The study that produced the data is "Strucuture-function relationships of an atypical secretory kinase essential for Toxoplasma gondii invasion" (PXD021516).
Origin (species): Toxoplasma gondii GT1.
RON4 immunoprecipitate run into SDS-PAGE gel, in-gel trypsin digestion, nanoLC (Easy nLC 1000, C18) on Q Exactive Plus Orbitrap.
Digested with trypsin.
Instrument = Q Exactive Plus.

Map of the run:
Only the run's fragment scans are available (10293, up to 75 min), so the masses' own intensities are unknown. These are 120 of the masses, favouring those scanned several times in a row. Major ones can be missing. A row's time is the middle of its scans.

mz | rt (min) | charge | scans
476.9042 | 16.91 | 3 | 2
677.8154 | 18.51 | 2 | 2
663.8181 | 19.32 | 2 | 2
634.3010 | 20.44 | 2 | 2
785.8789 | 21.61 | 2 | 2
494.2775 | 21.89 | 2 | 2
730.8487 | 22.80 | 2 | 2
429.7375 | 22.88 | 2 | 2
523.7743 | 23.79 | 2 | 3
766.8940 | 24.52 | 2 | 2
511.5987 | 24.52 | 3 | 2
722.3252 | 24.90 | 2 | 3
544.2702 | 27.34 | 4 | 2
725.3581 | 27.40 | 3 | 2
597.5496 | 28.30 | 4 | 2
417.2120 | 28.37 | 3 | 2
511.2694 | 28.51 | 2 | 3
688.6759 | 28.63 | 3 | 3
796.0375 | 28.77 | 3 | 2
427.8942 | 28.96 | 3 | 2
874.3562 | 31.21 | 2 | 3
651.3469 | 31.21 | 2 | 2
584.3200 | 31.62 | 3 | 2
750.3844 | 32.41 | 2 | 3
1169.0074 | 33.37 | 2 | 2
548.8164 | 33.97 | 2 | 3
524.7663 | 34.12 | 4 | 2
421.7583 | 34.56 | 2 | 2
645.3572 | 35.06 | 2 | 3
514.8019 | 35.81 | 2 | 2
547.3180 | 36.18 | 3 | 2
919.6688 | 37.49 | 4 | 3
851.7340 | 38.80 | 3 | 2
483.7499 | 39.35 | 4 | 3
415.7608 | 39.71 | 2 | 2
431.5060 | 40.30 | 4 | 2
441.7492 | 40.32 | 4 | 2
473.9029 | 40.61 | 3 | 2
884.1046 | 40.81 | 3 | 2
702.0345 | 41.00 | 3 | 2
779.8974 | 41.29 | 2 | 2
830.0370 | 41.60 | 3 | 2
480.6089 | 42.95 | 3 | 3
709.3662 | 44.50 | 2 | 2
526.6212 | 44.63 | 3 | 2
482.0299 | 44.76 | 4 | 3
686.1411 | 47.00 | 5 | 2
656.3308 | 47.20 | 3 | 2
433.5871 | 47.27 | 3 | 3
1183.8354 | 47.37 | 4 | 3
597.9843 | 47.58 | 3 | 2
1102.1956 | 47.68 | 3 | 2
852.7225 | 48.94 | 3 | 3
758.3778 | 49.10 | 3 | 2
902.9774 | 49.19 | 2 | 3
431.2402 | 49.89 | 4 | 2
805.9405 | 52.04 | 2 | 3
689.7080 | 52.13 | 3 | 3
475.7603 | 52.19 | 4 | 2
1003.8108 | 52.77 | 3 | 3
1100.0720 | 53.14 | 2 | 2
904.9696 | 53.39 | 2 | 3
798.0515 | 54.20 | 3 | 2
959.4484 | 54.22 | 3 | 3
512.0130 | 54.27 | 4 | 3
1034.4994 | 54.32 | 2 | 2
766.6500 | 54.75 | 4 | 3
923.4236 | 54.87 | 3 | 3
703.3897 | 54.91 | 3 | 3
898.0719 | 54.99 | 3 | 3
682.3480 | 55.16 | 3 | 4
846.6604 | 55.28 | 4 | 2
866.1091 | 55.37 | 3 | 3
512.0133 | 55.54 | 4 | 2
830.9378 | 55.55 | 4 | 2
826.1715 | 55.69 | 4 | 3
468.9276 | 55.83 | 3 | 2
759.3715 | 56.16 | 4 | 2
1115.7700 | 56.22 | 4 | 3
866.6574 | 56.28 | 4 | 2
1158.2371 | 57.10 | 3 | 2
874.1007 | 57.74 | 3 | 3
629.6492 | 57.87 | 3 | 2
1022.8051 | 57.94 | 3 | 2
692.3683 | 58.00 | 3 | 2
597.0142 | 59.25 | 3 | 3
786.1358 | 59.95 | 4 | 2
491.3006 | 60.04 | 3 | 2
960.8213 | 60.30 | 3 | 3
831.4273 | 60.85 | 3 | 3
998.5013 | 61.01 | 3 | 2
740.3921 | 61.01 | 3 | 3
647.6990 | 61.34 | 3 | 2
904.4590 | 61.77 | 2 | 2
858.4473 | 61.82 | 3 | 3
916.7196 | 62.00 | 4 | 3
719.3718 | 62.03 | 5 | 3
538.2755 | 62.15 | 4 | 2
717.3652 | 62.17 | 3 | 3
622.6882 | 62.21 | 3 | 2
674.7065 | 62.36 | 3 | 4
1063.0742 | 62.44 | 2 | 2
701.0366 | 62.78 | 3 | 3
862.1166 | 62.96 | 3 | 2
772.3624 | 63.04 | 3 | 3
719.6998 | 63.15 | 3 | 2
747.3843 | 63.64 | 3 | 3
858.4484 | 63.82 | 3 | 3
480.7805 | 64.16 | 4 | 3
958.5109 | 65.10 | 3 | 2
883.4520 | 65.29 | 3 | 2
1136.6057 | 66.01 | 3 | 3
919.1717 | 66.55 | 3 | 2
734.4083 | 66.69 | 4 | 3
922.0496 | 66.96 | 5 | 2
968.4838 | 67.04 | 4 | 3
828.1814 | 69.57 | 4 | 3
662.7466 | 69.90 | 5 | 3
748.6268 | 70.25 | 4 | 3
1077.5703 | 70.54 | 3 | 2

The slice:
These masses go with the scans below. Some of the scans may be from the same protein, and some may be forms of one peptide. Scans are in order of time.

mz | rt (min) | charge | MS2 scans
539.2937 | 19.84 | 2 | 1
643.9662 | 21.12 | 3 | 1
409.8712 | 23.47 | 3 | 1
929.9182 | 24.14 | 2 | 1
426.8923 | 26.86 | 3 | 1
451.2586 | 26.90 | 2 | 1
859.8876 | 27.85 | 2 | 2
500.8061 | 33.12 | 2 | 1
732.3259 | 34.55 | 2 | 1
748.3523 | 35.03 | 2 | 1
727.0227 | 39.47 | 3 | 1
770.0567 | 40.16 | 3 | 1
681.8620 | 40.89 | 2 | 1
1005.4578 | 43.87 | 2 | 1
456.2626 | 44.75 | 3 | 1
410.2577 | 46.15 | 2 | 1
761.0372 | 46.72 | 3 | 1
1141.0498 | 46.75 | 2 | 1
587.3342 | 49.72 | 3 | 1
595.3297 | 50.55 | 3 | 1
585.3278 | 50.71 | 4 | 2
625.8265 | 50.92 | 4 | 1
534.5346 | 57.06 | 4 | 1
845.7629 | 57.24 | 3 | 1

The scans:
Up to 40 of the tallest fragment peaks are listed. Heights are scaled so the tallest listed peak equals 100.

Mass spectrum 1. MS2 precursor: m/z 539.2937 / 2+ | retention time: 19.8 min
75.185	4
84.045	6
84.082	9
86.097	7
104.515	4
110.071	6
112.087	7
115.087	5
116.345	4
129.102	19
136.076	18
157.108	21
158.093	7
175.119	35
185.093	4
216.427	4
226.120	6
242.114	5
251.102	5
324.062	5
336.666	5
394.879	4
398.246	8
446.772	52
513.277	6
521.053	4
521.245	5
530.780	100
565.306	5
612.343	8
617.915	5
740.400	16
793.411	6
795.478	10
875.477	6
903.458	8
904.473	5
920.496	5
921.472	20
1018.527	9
Marked peaks:
| m/z | ion |
|---|---|
| 84.045 | E-18 immonium |
| 112.087 | R-17 immonium |
| 136.076 | Y immonium |
| 157.108 | y1-18 |
| 158.093 | y1-17 |
| 175.119 | y1 |
| 513.277 | b4 |
| 530.780 | prec-17(2+) |
| 565.306 | y4 |
| 612.343 | b5 |
| 740.400 | b6 |
| 793.411 | y6 |
| 903.458 | b7 |
| 921.472 | y7 |
Peptide: RQVEVQYR [confident]
Protein: Dense granule protein GRA9 (TGGT1_251540, A0A125YWK4)

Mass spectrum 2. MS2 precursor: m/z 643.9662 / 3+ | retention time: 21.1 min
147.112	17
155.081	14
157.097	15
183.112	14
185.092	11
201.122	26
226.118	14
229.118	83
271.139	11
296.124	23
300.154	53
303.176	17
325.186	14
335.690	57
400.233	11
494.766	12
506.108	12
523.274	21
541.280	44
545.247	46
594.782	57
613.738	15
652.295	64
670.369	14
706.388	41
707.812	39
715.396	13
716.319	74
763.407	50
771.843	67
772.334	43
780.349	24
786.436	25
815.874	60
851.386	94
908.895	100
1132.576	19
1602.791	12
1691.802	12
Marked peaks:
| m/z | ion |
|---|---|
| 201.122 | a2 |
| 226.118 | int. PQ |
| 229.118 | b2 |
| 271.139 | int. AAQ |
| 300.154 | b3 |
| 303.176 | y2 |
| 335.690 | y5(2+) |
| 400.233 | y3 |
| 545.247 | y9(2+) |
| 594.782 | y10(2+) |
| 652.295 | y11(2+) |
| 670.369 | y5 |
| 707.812 | y12-17(2+) |
| 716.319 | y12(2+) |
| 771.843 | y13-17(2+) |
| 780.349 | y13(2+) |
| 815.874 | y14(2+) |
| 851.386 | y15(2+) |
| 908.895 | y16(2+) |
Peptide: IDAAQQDVSC(+57.02)GDNRPQR [confident]
Protein: Transporter, major facilitator family protein (TGGT1_316280, S7UM66)

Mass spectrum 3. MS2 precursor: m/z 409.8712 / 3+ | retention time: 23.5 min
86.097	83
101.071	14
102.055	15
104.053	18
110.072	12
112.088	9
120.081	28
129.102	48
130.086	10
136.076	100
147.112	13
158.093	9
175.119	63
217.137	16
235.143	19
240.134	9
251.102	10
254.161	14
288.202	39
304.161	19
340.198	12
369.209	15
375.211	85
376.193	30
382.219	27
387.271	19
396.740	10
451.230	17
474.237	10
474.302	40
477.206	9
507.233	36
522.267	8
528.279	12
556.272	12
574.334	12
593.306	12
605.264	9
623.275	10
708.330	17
Marked peaks:
| m/z | ion |
|---|---|
| 102.055 | E immonium |
| 112.088 | R-17 immonium |
| 120.081 | F immonium |
| 136.076 | Y immonium |
| 158.093 | y1-17 |
| 175.119 | y1 |
| 235.143 | a2 |
| 304.161 | y2 |
| 451.230 | y3 |
| 474.237 | y8-18(2+) |
| 522.267 | y4 |
| 593.306 | y5 |
| 708.330 | y6 |
Peptide: YVEKDAAFER [confident]
Protein: Putative heat shock protein 101 (TGGT1_257990, S7UZ38)

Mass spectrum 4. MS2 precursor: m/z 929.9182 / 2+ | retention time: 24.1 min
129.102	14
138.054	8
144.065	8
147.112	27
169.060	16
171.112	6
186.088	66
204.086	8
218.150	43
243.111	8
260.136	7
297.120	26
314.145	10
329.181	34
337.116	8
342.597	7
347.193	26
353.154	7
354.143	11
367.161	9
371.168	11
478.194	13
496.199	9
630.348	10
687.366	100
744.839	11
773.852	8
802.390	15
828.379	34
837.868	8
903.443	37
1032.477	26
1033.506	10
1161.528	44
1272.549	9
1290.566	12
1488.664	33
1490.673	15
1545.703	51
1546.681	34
Marked peaks:
| m/z | ion |
|---|---|
| 129.102 | y1-18 |
| 147.112 | y1 |
| 169.060 | b2-17 |
| 186.088 | b2 |
| 218.150 | y2 |
| 297.120 | b3-17 |
| 314.145 | b3 |
| 329.181 | y3-18 |
| 347.193 | y3 |
| 353.154 | b4-18 |
| 354.143 | b4-17 |
| 371.168 | b4 |
| 630.348 | y6 |
| 687.366 | y7 |
| 744.839 | y14(2+) |
| 802.390 | y8 |
| 828.379 | y16-18(2+) |
| 903.443 | y9 |
| 1032.477 | y10 |
| 1161.528 | y11 |
| 1272.549 | y12-18 |
| 1290.566 | y12 |
| 1488.664 | y14 |
| 1545.703 | y15 |
Peptide: GQQGPTEEETDGPSVEAK [confident]
Protein: KRR1 small subunit processome component (TGGT1_262070, A0A125YI23)

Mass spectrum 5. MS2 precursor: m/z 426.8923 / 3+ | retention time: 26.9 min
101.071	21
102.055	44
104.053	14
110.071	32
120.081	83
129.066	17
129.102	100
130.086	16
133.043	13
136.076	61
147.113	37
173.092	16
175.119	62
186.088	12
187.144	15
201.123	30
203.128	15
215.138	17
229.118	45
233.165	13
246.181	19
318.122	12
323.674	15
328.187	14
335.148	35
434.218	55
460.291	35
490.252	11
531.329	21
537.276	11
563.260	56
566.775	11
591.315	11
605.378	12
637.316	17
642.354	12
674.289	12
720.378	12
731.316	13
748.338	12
Marked peaks:
| m/z | ion |
|---|---|
| 101.071 | Q immonium |
| 102.055 | E immonium |
| 120.081 | F immonium |
| 133.043 | C(cam) immonium |
| 175.119 | y1 |
| 318.122 | y2-17 |
| 335.148 | y2 |
| 434.218 | y3 |
| 460.291 | b4 |
| 531.329 | b5 |
| 563.260 | y4 |
| 566.775 | y10-18(2+) |
| 674.289 | y5-17 |
| 731.316 | y6-17 |
| 748.338 | y6 |
Peptide: KAFLAGQEVC(+57.02)R [confident]
Protein: Putative heat shock protein 101 (TGGT1_257990, S7UZ38)

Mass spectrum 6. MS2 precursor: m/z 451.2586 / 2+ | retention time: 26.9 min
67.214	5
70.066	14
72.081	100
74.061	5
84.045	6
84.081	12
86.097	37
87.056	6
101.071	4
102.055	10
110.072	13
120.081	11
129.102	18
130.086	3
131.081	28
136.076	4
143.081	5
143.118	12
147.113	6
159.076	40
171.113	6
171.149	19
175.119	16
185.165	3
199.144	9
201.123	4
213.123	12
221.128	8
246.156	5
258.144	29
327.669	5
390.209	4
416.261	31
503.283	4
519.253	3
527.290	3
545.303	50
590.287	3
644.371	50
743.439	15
Marked peaks:
| m/z | ion |
|---|---|
| 72.081 | V immonium |
| 84.045 | E-18 immonium |
| 86.097 | L/I immonium |
| 102.055 | E immonium |
| 131.081 | a2 |
| 143.118 | int. AV-28 |
| 159.076 | b2 |
| 171.113 | int. AV |
| 171.149 | int. VV-28 |
| 175.119 | y1 |
| 199.144 | int. VV |
| 246.156 | y2 |
| 258.144 | b3 |
| 416.261 | y4 |
| 527.290 | y5-18 |
| 545.303 | y5 |
| 644.371 | y6 |
| 743.439 | y7 |
Peptide: SAVVEGLAR [confident]
Protein: Putative heat shock protein 101 (TGGT1_257990, S7UZ38)

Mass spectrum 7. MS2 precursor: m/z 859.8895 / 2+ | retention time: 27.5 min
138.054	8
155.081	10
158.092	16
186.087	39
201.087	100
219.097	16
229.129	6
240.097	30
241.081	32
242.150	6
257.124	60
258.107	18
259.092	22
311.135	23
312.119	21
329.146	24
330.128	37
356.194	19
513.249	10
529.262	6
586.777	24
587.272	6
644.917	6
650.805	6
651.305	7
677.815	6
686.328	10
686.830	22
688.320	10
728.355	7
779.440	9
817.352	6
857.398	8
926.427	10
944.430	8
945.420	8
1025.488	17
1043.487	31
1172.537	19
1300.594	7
Marked peaks:
| m/z | ion |
|---|---|
| 158.092 | a2 |
| 186.087 | b2 |
| 201.087 | y2-18 |
| 219.097 | y2 |
| 229.129 | a3 |
| 240.097 | b3-17 |
| 241.081 | int. EE-18 |
| 242.150 | int. AAV |
| 257.124 | b3 |
| 258.107 | int. EQ |
| 259.092 | int. EE |
| 311.135 | int. EQA-18 |
| 329.146 | int. EQA |
| 330.128 | y3-18 |
| 356.194 | b4 |
| 513.249 | b10-18(2+) |
| 586.777 | b11(2+) |
| 650.805 | b12(2+) |
| 651.305 | b12(2+) M+1 |
| 677.815 | b13-17(2+) |
| 686.328 | b13(2+) |
| 728.355 | b7 |
| 857.398 | b8 |
| 926.427 | b9-18 |
| 944.430 | b9 |
| 1025.488 | b10-18 |
| 1043.487 | b10 |
| 1172.537 | b11 |
| 1300.594 | b12 |
Peptide: NAAVKDEESVEQAEEA [confident]
Protein: Transmembrane protein (TGGT1_238150, S7UQX1)

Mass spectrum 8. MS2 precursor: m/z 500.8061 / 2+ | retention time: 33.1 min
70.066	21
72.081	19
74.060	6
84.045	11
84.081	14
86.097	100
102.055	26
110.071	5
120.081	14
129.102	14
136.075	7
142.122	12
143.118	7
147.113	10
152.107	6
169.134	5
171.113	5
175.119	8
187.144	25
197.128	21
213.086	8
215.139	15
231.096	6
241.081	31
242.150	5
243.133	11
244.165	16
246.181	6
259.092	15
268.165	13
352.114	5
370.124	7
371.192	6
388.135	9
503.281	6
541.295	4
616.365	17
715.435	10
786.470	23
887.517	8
Marked peaks:
| m/z | ion |
|---|---|
| 72.081 | V immonium |
| 74.060 | T immonium |
| 84.045 | E-18 immonium |
| 84.081 | K-17 immonium |
| 86.097 | L/I immonium |
| 102.055 | E immonium |
| 129.102 | y1-18 |
| 143.118 | int. AV-28 |
| 147.113 | y1 |
| 171.113 | int. AV |
| 187.144 | a2 |
| 197.128 | b2-18 |
| 215.139 | b2 |
| 242.150 | int. LQ |
| 246.181 | y2 |
| 268.165 | b3-18 |
| 371.192 | int. LQE |
| 503.281 | y4 |
| 616.365 | y5 |
| 715.435 | y6 |
| 786.470 | y7 |
| 887.517 | y8 |
Peptide: LTAVLQEVK [confident]
Protein: Putative heat shock protein 101 (TGGT1_257990, S7UZ38)

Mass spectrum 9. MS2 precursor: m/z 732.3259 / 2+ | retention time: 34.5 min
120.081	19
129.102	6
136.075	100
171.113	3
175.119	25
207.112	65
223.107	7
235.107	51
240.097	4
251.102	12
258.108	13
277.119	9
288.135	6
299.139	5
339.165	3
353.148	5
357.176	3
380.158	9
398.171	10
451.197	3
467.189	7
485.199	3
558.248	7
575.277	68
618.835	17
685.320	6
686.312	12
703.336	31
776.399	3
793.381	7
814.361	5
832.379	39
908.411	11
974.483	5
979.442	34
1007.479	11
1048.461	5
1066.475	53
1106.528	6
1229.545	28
Marked peaks:
| m/z | ion |
|---|---|
| 120.081 | F immonium |
| 136.075 | Y immonium |
| 175.119 | y1 |
| 207.112 | a2 |
| 223.107 | int. YS-28 |
| 235.107 | b2 |
| 240.097 | int. EQ-18 |
| 251.102 | int. YS |
| 258.108 | int. EQ |
| 277.119 | int. FE |
| 380.158 | b3-18 |
| 398.171 | b3 |
| 467.189 | b4-18 |
| 485.199 | b4 |
| 558.248 | y5-17 |
| 575.277 | y5 |
| 685.320 | y6-18 |
| 686.312 | y6-17 |
| 703.336 | y6 |
| 814.361 | y7-18 |
| 832.379 | y7 |
| 979.442 | y8 |
| 1048.461 | y9-18 |
| 1066.475 | y9 |
| 1229.545 | y10 |
Peptide: AYYSFEQPTSDR [confident]
Protein: Mov34/MPN/PAD-1 family protein (TGGT1_269250, A0A125YH11)

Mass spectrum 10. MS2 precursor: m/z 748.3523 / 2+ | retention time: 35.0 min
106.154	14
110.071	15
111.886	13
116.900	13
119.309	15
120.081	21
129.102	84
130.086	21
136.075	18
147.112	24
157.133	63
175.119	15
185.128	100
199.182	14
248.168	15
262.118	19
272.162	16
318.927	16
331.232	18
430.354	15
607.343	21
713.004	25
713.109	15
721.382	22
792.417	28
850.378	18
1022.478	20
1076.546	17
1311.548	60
Marked peaks:
| m/z | ion |
|---|---|
| 120.081 | F immonium |
| 129.102 | y1-18 |
| 130.086 | y1-17 |
| 147.112 | y1 |
| 157.133 | a2 |
| 185.128 | b2 |
| 262.118 | int. NF |
| 272.162 | b3 |
| 331.232 | y3 |
| 607.343 | y5 |
| 721.382 | y6 |
| 792.417 | y7 |
| 1022.478 | y9 |
| 1311.548 | y12 |
Peptide: IASSDDDANFEALK [confident]
Protein: Putative heat shock protein 101 (TGGT1_257990, S7UZ38)

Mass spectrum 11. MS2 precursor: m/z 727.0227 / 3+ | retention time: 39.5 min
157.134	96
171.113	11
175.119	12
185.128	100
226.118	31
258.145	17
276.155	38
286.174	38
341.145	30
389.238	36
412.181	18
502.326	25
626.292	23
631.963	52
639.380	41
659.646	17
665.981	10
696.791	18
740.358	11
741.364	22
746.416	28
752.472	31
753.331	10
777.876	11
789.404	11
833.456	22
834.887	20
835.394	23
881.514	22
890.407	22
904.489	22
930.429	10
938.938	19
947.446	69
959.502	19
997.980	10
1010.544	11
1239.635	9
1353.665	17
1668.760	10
Marked peaks:
| m/z | ion |
|---|---|
| 157.134 | a2 |
| 185.128 | b2 |
| 226.118 | int. PQ |
| 258.145 | y2-18 |
| 276.155 | y2 |
| 286.174 | b3 |
| 341.145 | int. PQD |
| 389.238 | y3 |
| 412.181 | int. PQDA |
| 502.326 | y4 |
| 631.963 | y16(3+) |
| 639.380 | y5 |
| 752.472 | y6 |
| 834.887 | y14(2+) |
| 835.394 | y14(2+) M+1 |
| 881.514 | y7 |
| 890.407 | y15-17(2+) |
| 938.938 | y16-17(2+) |
| 947.446 | y16(2+) |
| 997.980 | y17(2+) |
| 1010.544 | y8 |
| 1239.635 | y10 |
| 1353.665 | y11 |
| 1668.760 | y14 |
Peptide: ALTPQDAENDNEELHLIEK [confident]
Protein: SnoRNA binding domain-containing protein (TGGT1_244100, S7UEN2)

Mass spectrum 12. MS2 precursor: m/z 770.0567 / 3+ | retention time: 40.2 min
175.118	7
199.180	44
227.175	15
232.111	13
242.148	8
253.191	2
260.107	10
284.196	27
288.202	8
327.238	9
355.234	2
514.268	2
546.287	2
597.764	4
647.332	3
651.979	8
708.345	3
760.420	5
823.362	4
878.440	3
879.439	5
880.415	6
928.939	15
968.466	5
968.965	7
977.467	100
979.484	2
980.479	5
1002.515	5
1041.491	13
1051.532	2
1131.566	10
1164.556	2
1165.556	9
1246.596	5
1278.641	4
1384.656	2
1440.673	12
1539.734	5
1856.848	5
Marked peaks:
| m/z | ion |
|---|---|
| 175.118 | y1 |
| 199.180 | a2 |
| 227.175 | b2 |
| 242.148 | int. QL |
| 284.196 | b3 |
| 288.202 | y2 |
| 327.238 | a4 |
| 355.234 | b4 |
| 514.268 | int. PPGYV |
| 546.287 | y4 |
| 647.332 | y5 |
| 760.420 | y6 |
| 880.415 | y16(2+) |
| 928.939 | y17(2+) |
| 968.466 | y18-18(2+) |
| 968.965 | y18-17(2+) |
| 977.467 | y18(2+) |
| 1002.515 | y9 |
| 1041.491 | y20(2+) |
| 1131.566 | y10 |
| 1246.596 | y11 |
| 1440.673 | y13 |
| 1539.734 | y14 |
Peptide: LIGAPPGYVGHDEGGQLTEEIR [confident]
Protein: Putative heat shock protein 101 (TGGT1_257990, S7UZ38)

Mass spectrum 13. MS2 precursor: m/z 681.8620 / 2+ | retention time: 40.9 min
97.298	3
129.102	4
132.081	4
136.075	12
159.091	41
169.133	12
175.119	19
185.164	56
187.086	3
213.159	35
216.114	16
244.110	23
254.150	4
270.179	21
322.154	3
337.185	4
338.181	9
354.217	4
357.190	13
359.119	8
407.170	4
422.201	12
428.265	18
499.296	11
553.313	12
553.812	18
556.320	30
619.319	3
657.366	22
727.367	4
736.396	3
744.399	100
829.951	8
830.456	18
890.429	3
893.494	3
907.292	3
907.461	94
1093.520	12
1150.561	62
Marked peaks:
| m/z | ion |
|---|---|
| 136.075 | Y immonium |
| 159.091 | W immonium |
| 175.119 | y1 |
| 185.164 | a2 |
| 213.159 | b2 |
| 270.179 | b3 |
| 357.190 | int. LGW |
| 407.170 | int. GWY |
| 499.296 | y4 |
| 556.320 | y5 |
| 619.319 | b5 |
| 657.366 | y6 |
| 727.367 | y7-17 |
| 744.399 | y7 |
| 890.429 | y8-17 |
| 907.461 | y8 |
| 1150.561 | y10 |
Peptide: VLGWYSTGPQVR [confident]
Protein: Mov34/MPN/PAD-1 family protein (TGGT1_269250, A0A125YH11)

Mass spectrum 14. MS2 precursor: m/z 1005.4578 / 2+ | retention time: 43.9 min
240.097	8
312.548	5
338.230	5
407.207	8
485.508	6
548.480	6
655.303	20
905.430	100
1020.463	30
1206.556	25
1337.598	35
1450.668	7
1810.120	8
Marked peaks:
| m/z | ion |
|---|---|
| 240.097 | b2-18 |
| 407.207 | y3 |
| 655.303 | b6-18 |
| 905.430 | y7 |
| 1020.463 | y8 |
| 1206.556 | y10 |
| 1337.598 | y11 |
| 1450.668 | y12 |
Peptide: EQSSQLMSVDPQC(+57.02)IMTR [fairly confident]
Protein: Dense granule protein GRA9 (TGGT1_251540, A0A125YWK4)

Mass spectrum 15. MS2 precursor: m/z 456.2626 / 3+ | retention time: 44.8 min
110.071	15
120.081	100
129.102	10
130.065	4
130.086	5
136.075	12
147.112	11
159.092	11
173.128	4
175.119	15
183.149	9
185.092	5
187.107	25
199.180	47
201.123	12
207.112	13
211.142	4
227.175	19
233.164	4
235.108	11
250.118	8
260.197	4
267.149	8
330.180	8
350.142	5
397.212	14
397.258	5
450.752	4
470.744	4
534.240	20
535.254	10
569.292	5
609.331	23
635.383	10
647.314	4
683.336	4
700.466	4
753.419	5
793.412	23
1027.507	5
Marked peaks:
| m/z | ion |
|---|---|
| 110.071 | H immonium |
| 120.081 | F immonium |
| 129.102 | y1-18 |
| 130.086 | y1-17 |
| 147.112 | y1 |
| 173.128 | int. IS-28 |
| 185.092 | int. PS |
| 199.180 | a2 |
| 201.123 | int. IS |
| 207.112 | int. SF-28 |
| 227.175 | b2 |
| 235.108 | int. SF |
| 260.197 | y2 |
| 350.142 | int. PDH |
| 397.212 | y7(2+) |
| 397.258 | y3 |
| 470.744 | y8(2+) |
| 609.331 | y5 |
| 647.314 | int. PSPDHI |
| 793.412 | y7 |
| 1027.507 | y9 |
Peptide: LLISFPSPDHIK [confident]
Protein: Dense granule protein GRA9 (TGGT1_251540, A0A125YWK4)

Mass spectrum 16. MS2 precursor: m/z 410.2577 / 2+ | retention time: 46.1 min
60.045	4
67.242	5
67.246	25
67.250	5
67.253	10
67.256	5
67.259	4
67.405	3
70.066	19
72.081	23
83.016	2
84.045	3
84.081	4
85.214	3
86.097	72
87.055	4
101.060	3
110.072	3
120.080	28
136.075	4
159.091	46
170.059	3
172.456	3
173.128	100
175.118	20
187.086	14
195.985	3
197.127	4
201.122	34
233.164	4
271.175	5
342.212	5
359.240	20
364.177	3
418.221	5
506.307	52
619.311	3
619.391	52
Marked peaks:
| m/z | ion |
|---|---|
| 60.045 | a1 |
| 86.097 | L/I immonium |
| 120.080 | F immonium |
| 173.128 | a2 |
| 175.118 | y1 |
| 201.122 | b2 |
| 271.175 | y2-17 |
| 342.212 | y3-17 |
| 359.240 | y3 |
| 506.307 | y4 |
| 619.391 | y5 |
Peptide: SLLFALR [fairly confident]
Protein: Saccharopine dehydrogenase domain-containing protein (TGGT1_215290, A0A125YHC9)

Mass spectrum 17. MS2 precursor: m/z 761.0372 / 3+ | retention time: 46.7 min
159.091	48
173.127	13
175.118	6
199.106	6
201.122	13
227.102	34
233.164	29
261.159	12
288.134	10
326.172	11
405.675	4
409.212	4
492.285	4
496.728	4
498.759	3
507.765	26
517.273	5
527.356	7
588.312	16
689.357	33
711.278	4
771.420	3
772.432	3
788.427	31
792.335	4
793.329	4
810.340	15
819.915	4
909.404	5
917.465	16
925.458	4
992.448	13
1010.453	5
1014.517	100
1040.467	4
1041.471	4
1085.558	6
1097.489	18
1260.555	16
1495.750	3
Marked peaks:
| m/z | ion |
|---|---|
| 159.091 | W immonium |
| 173.127 | int. VT-28 |
| 175.118 | y1 |
| 199.106 | int. PE-28 |
| 201.122 | int. VT |
| 227.102 | int. PE |
| 288.134 | int. TW |
| 326.172 | int. PEV |
| 498.759 | y9-18(2+) |
| 507.765 | y9(2+) |
| 517.273 | y4 |
| 588.312 | y5 |
| 689.357 | y6 |
| 711.278 | b6 |
| 788.427 | y7 |
| 792.335 | b7-18 |
| 793.329 | b7-17 |
| 810.340 | b7 |
| 909.404 | b8 |
| 917.465 | y8 |
| 992.448 | b9-18 |
| 1010.453 | b9 |
| 1014.517 | y9 |
| 1085.558 | y10 |
Peptide: TGTC(+57.02)QYVVTWAPEVTAENVR [confident]
Protein: Dense granule protein GRA9 (TGGT1_251540, A0A125YWK4)

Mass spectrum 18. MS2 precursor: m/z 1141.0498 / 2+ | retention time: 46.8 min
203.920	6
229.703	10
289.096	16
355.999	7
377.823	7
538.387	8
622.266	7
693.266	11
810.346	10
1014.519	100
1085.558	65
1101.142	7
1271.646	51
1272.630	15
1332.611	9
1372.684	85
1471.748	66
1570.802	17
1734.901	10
Same neutral mass as scan 17, at another charge and at about the same time. Recurring here: scan 17's b7, y9 and y10.
Marked peaks:
| m/z | ion |
|---|---|
| 289.096 | int. C(+57.02)Q |
| 693.266 | b6-18 |
| 810.346 | b7 |
| 1014.519 | y9 |
| 1085.558 | y10 |
| 1271.646 | y11 |
| 1372.684 | y12 |
| 1471.748 | y13 |
| 1570.802 | y14 |
Peptide: TGTC(+57.02)QYVVTWAPEVTAENVR [fairly confident]
Protein: Dense granule protein GRA9 (TGGT1_251540, A0A125YWK4)

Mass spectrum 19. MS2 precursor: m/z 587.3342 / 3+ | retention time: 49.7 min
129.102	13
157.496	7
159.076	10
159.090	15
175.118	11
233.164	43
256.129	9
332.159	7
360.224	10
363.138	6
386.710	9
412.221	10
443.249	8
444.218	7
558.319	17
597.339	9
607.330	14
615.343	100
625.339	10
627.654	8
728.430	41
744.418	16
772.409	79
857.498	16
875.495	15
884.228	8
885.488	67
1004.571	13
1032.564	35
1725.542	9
Marked peaks:
| m/z | ion |
|---|---|
| 129.102 | y1-18 |
| 159.076 | int. TG |
| 256.129 | int. GPT |
| 360.224 | y4 |
| 386.710 | b7(2+) |
| 443.249 | b8(2+) |
| 558.319 | y6 |
| 597.339 | y7-18 |
| 607.330 | b6-18 |
| 615.343 | y7 |
| 625.339 | b6 |
| 728.430 | y8 |
| 744.418 | a7 |
| 772.409 | b7 |
| 857.498 | y9-18 |
| 875.495 | y9 |
| 885.488 | b8 |
| 1032.564 | b9 |
Peptide: NRPIGSFLFLGPTGVGK [fairly confident]
Protein: Putative heat shock protein 101 (TGGT1_257990, S7UZ38)

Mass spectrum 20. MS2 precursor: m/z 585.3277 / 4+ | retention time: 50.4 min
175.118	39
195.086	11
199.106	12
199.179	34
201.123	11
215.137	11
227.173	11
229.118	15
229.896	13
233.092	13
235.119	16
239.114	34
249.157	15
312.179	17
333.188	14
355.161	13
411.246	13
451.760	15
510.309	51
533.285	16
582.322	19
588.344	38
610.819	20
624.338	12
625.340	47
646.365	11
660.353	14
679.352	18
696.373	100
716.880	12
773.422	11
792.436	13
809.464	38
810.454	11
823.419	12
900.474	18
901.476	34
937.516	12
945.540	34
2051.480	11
Marked peaks:
| m/z | ion |
|---|---|
| 175.118 | y1 |
| 199.179 | int. LL-28 |
| 201.123 | int. EV-28 |
| 215.137 | int. LT |
| 227.173 | int. LL |
| 229.118 | int. EV |
| 239.114 | b2 |
| 312.179 | y2 |
| 355.161 | int. PEQ |
| 411.246 | y3 |
| 451.760 | b8-18(2+) |
| 510.309 | y4 |
| 582.322 | y10(2+) |
| 588.344 | b11(2+) |
| 610.819 | y11(2+) |
| 625.340 | y5 |
| 660.353 | y12(2+) |
| 679.352 | y6-17 |
| 696.373 | y6 |
| 792.436 | y7-17 |
| 809.464 | y7 |
| 937.516 | y8 |
Peptide: THKPLLTEVVGPEQIADVVHR [confident]
Protein: Putative heat shock protein 101 (TGGT1_257990, S7UZ38)

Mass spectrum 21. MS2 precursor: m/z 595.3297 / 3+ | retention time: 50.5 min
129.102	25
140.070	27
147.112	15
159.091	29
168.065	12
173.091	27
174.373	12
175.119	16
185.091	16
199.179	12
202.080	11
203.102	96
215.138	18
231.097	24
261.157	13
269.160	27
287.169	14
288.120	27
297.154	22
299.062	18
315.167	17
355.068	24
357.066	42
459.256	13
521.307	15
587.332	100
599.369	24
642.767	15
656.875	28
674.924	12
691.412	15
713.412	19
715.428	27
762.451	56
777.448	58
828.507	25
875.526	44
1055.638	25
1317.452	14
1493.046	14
Marked peaks:
| m/z | ion |
|---|---|
| 175.119 | y1 |
| 203.102 | a2 |
| 231.097 | b2 |
| 288.120 | b3 |
| 587.332 | y5 |
| 599.369 | y11(2+) |
| 656.875 | y12(2+) |
| 713.412 | y13(2+) |
| 715.428 | y6 |
| 777.448 | y15(2+) |
| 828.507 | y7 |
| 1055.638 | y9 |
Peptide: TEGALDAANLLKPMLAR [confident]
Protein: Putative heat shock protein 101 (TGGT1_257990, S7UZ38)

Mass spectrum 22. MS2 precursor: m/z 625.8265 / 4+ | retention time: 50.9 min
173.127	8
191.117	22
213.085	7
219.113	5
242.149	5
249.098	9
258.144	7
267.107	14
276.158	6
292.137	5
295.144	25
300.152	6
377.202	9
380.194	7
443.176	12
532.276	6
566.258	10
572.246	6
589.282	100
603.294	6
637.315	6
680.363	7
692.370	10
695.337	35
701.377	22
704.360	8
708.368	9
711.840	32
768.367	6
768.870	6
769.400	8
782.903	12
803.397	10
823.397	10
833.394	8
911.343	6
Marked peaks:
| m/z | ion |
|---|---|
| 219.113 | b4(2+) |
| 249.098 | b2-18 |
| 258.144 | y2-18 |
| 267.107 | b2 |
| 276.158 | y2 |
| 380.194 | b3 |
| 532.276 | y4 |
| 566.258 | b5 |
| 692.370 | b13-18(2+) |
| 695.337 | y5 |
| 701.377 | b13(2+) |
| 782.903 | b14(2+) |
| 823.397 | y6 |
| 833.394 | b8-18 |
Peptide: EHLGEVADALRPLYLQYQQEK [confident]
Protein: Putative heat shock protein 101 (TGGT1_257990, S7UZ38)

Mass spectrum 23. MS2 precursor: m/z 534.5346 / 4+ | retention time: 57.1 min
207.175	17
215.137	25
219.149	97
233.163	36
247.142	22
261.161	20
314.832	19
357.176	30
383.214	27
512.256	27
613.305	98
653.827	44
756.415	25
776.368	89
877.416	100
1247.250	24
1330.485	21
Marked peaks:
| m/z | ion |
|---|---|
| 219.149 | a2 |
| 233.163 | int. FL-28 |
| 247.142 | b2 |
| 261.161 | int. FL |
| 357.176 | int. LEN |
| 383.214 | y3 |
| 512.256 | y4 |
| 613.305 | y5 |
| 653.827 | y11(2+) |
| 776.368 | y6 |
| 877.416 | y7 |
Peptide: VFLENIIKDSVTYTEHAR [fairly confident]
Protein: Histone H4 (TGGT1_239260, A0A125YHU3)

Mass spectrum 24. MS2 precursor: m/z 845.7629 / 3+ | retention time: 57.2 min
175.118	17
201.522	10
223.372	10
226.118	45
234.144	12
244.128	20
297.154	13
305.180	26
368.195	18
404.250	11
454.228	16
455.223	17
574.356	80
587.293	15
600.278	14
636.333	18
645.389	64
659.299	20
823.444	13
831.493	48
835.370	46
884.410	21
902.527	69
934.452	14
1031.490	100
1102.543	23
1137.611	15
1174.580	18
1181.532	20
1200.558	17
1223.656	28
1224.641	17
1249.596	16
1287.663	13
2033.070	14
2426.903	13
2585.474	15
Marked peaks:
| m/z | ion |
|---|---|
| 226.118 | b3-18 |
| 234.144 | y2 |
| 244.128 | b3 |
| 297.154 | b4-18 |
| 305.180 | y3 |
| 368.195 | b5-18 |
| 404.250 | y4 |
| 454.228 | int. PQLD |
| 455.223 | b6-18 |
| 574.356 | y6 |
| 645.389 | y7 |
| 659.299 | b8 |
| 831.493 | y9 |
| 884.410 | b10 |
| 902.527 | y10 |
| 1102.543 | y23-17(2+) |
| 1181.532 | b13-18 |
| 1223.656 | y13 |
Peptide: TAAAASGEPQLDSLSSFASVAGLVASK [fairly confident]
Protein: Mov34/MPN/PAD-1 family protein (TGGT1_269250, A0A125YH11)

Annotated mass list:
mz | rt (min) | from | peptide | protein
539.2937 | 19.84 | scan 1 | RQVEVQYR | Dense granule protein GRA9 (A0A125YWK4)
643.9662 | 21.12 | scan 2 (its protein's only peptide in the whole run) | IDAAQQDVSC(+57.02)GDNRPQR | Transporter, major facilitator family protein (S7UM66) (rests on one peptide)
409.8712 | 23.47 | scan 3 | YVEKDAAFER | Putative heat shock protein 101 (S7UZ38)
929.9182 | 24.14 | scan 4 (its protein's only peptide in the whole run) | GQQGPTEEETDGPSVEAK | KRR1 small subunit processome component (A0A125YI23) (rests on one peptide)
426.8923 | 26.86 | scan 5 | KAFLAGQEVC(+57.02)R | Putative heat shock protein 101 (S7UZ38)
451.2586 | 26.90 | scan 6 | SAVVEGLAR | Putative heat shock protein 101 (S7UZ38)
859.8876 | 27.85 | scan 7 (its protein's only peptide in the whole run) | NAAVKDEESVEQAEEA | Transmembrane protein (S7UQX1) (rests on one peptide)
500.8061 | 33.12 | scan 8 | LTAVLQEVK | Putative heat shock protein 101 (S7UZ38)
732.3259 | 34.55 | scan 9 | AYYSFEQPTSDR | Mov34/MPN/PAD-1 family protein (A0A125YH11)
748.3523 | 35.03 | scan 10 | IASSDDDANFEALK | Putative heat shock protein 101 (S7UZ38)
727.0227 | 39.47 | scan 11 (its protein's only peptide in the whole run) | ALTPQDAENDNEELHLIEK | SnoRNA binding domain-containing protein (S7UEN2) (rests on one peptide)
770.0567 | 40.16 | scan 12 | LIGAPPGYVGHDEGGQLTEEIR | Putative heat shock protein 101 (S7UZ38)
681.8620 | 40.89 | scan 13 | VLGWYSTGPQVR | Mov34/MPN/PAD-1 family protein (A0A125YH11)
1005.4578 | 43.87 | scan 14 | EQSSQLMSVDPQC(+57.02)IMTR | Dense granule protein GRA9 (A0A125YWK4)
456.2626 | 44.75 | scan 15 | LLISFPSPDHIK | Dense granule protein GRA9 (A0A125YWK4)
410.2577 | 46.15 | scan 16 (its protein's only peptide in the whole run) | SLLFALR | Saccharopine dehydrogenase domain-containing protein (A0A125YHC9) (rests on one peptide)
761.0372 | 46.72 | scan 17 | TGTC(+57.02)QYVVTWAPEVTAENVR | Dense granule protein GRA9 (A0A125YWK4)
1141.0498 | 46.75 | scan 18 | TGTC(+57.02)QYVVTWAPEVTAENVR | Dense granule protein GRA9 (A0A125YWK4)
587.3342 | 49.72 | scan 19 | NRPIGSFLFLGPTGVGK | Putative heat shock protein 101 (S7UZ38)
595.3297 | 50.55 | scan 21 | TEGALDAANLLKPMLAR | Putative heat shock protein 101 (S7UZ38)
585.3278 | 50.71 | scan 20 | THKPLLTEVVGPEQIADVVHR | Putative heat shock protein 101 (S7UZ38)
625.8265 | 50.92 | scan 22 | EHLGEVADALRPLYLQYQQEK | Putative heat shock protein 101 (S7UZ38)
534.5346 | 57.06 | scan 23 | VFLENIIKDSVTYTEHAR | Histone H4 (A0A125YHU3)
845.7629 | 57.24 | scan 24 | TAAAASGEPQLDSLSSFASVAGLVASK | Mov34/MPN/PAD-1 family protein (A0A125YH11)

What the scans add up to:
- Scans 1, 14, 15, 17 and 18: 4 peptides of Dense granule protein GRA9 (TGGT1_251540, A0A125YWK4). These scans cover residues 135-154, 162-169, 189-205 and 230-241 of its 318 residues.
- Scans 3, 5, 6, 8, 10, 12, 19, 20, 21 and 22: 10 peptides of Putative heat shock protein 101 (TGGT1_257990, S7UZ38). These scans cover residues 12-22, 148-161, 212-220, 257-265, 287-303, 320-329, 444-464, 524-544, 597-613 and 648-669 of its 927 residues.
- Scans 9, 13 and 24: 3 peptides of Mov34/MPN/PAD-1 family protein (TGGT1_269250, A0A125YH11). These scans cover residues 8-34, 117-128 and 163-174 of its 343 residues.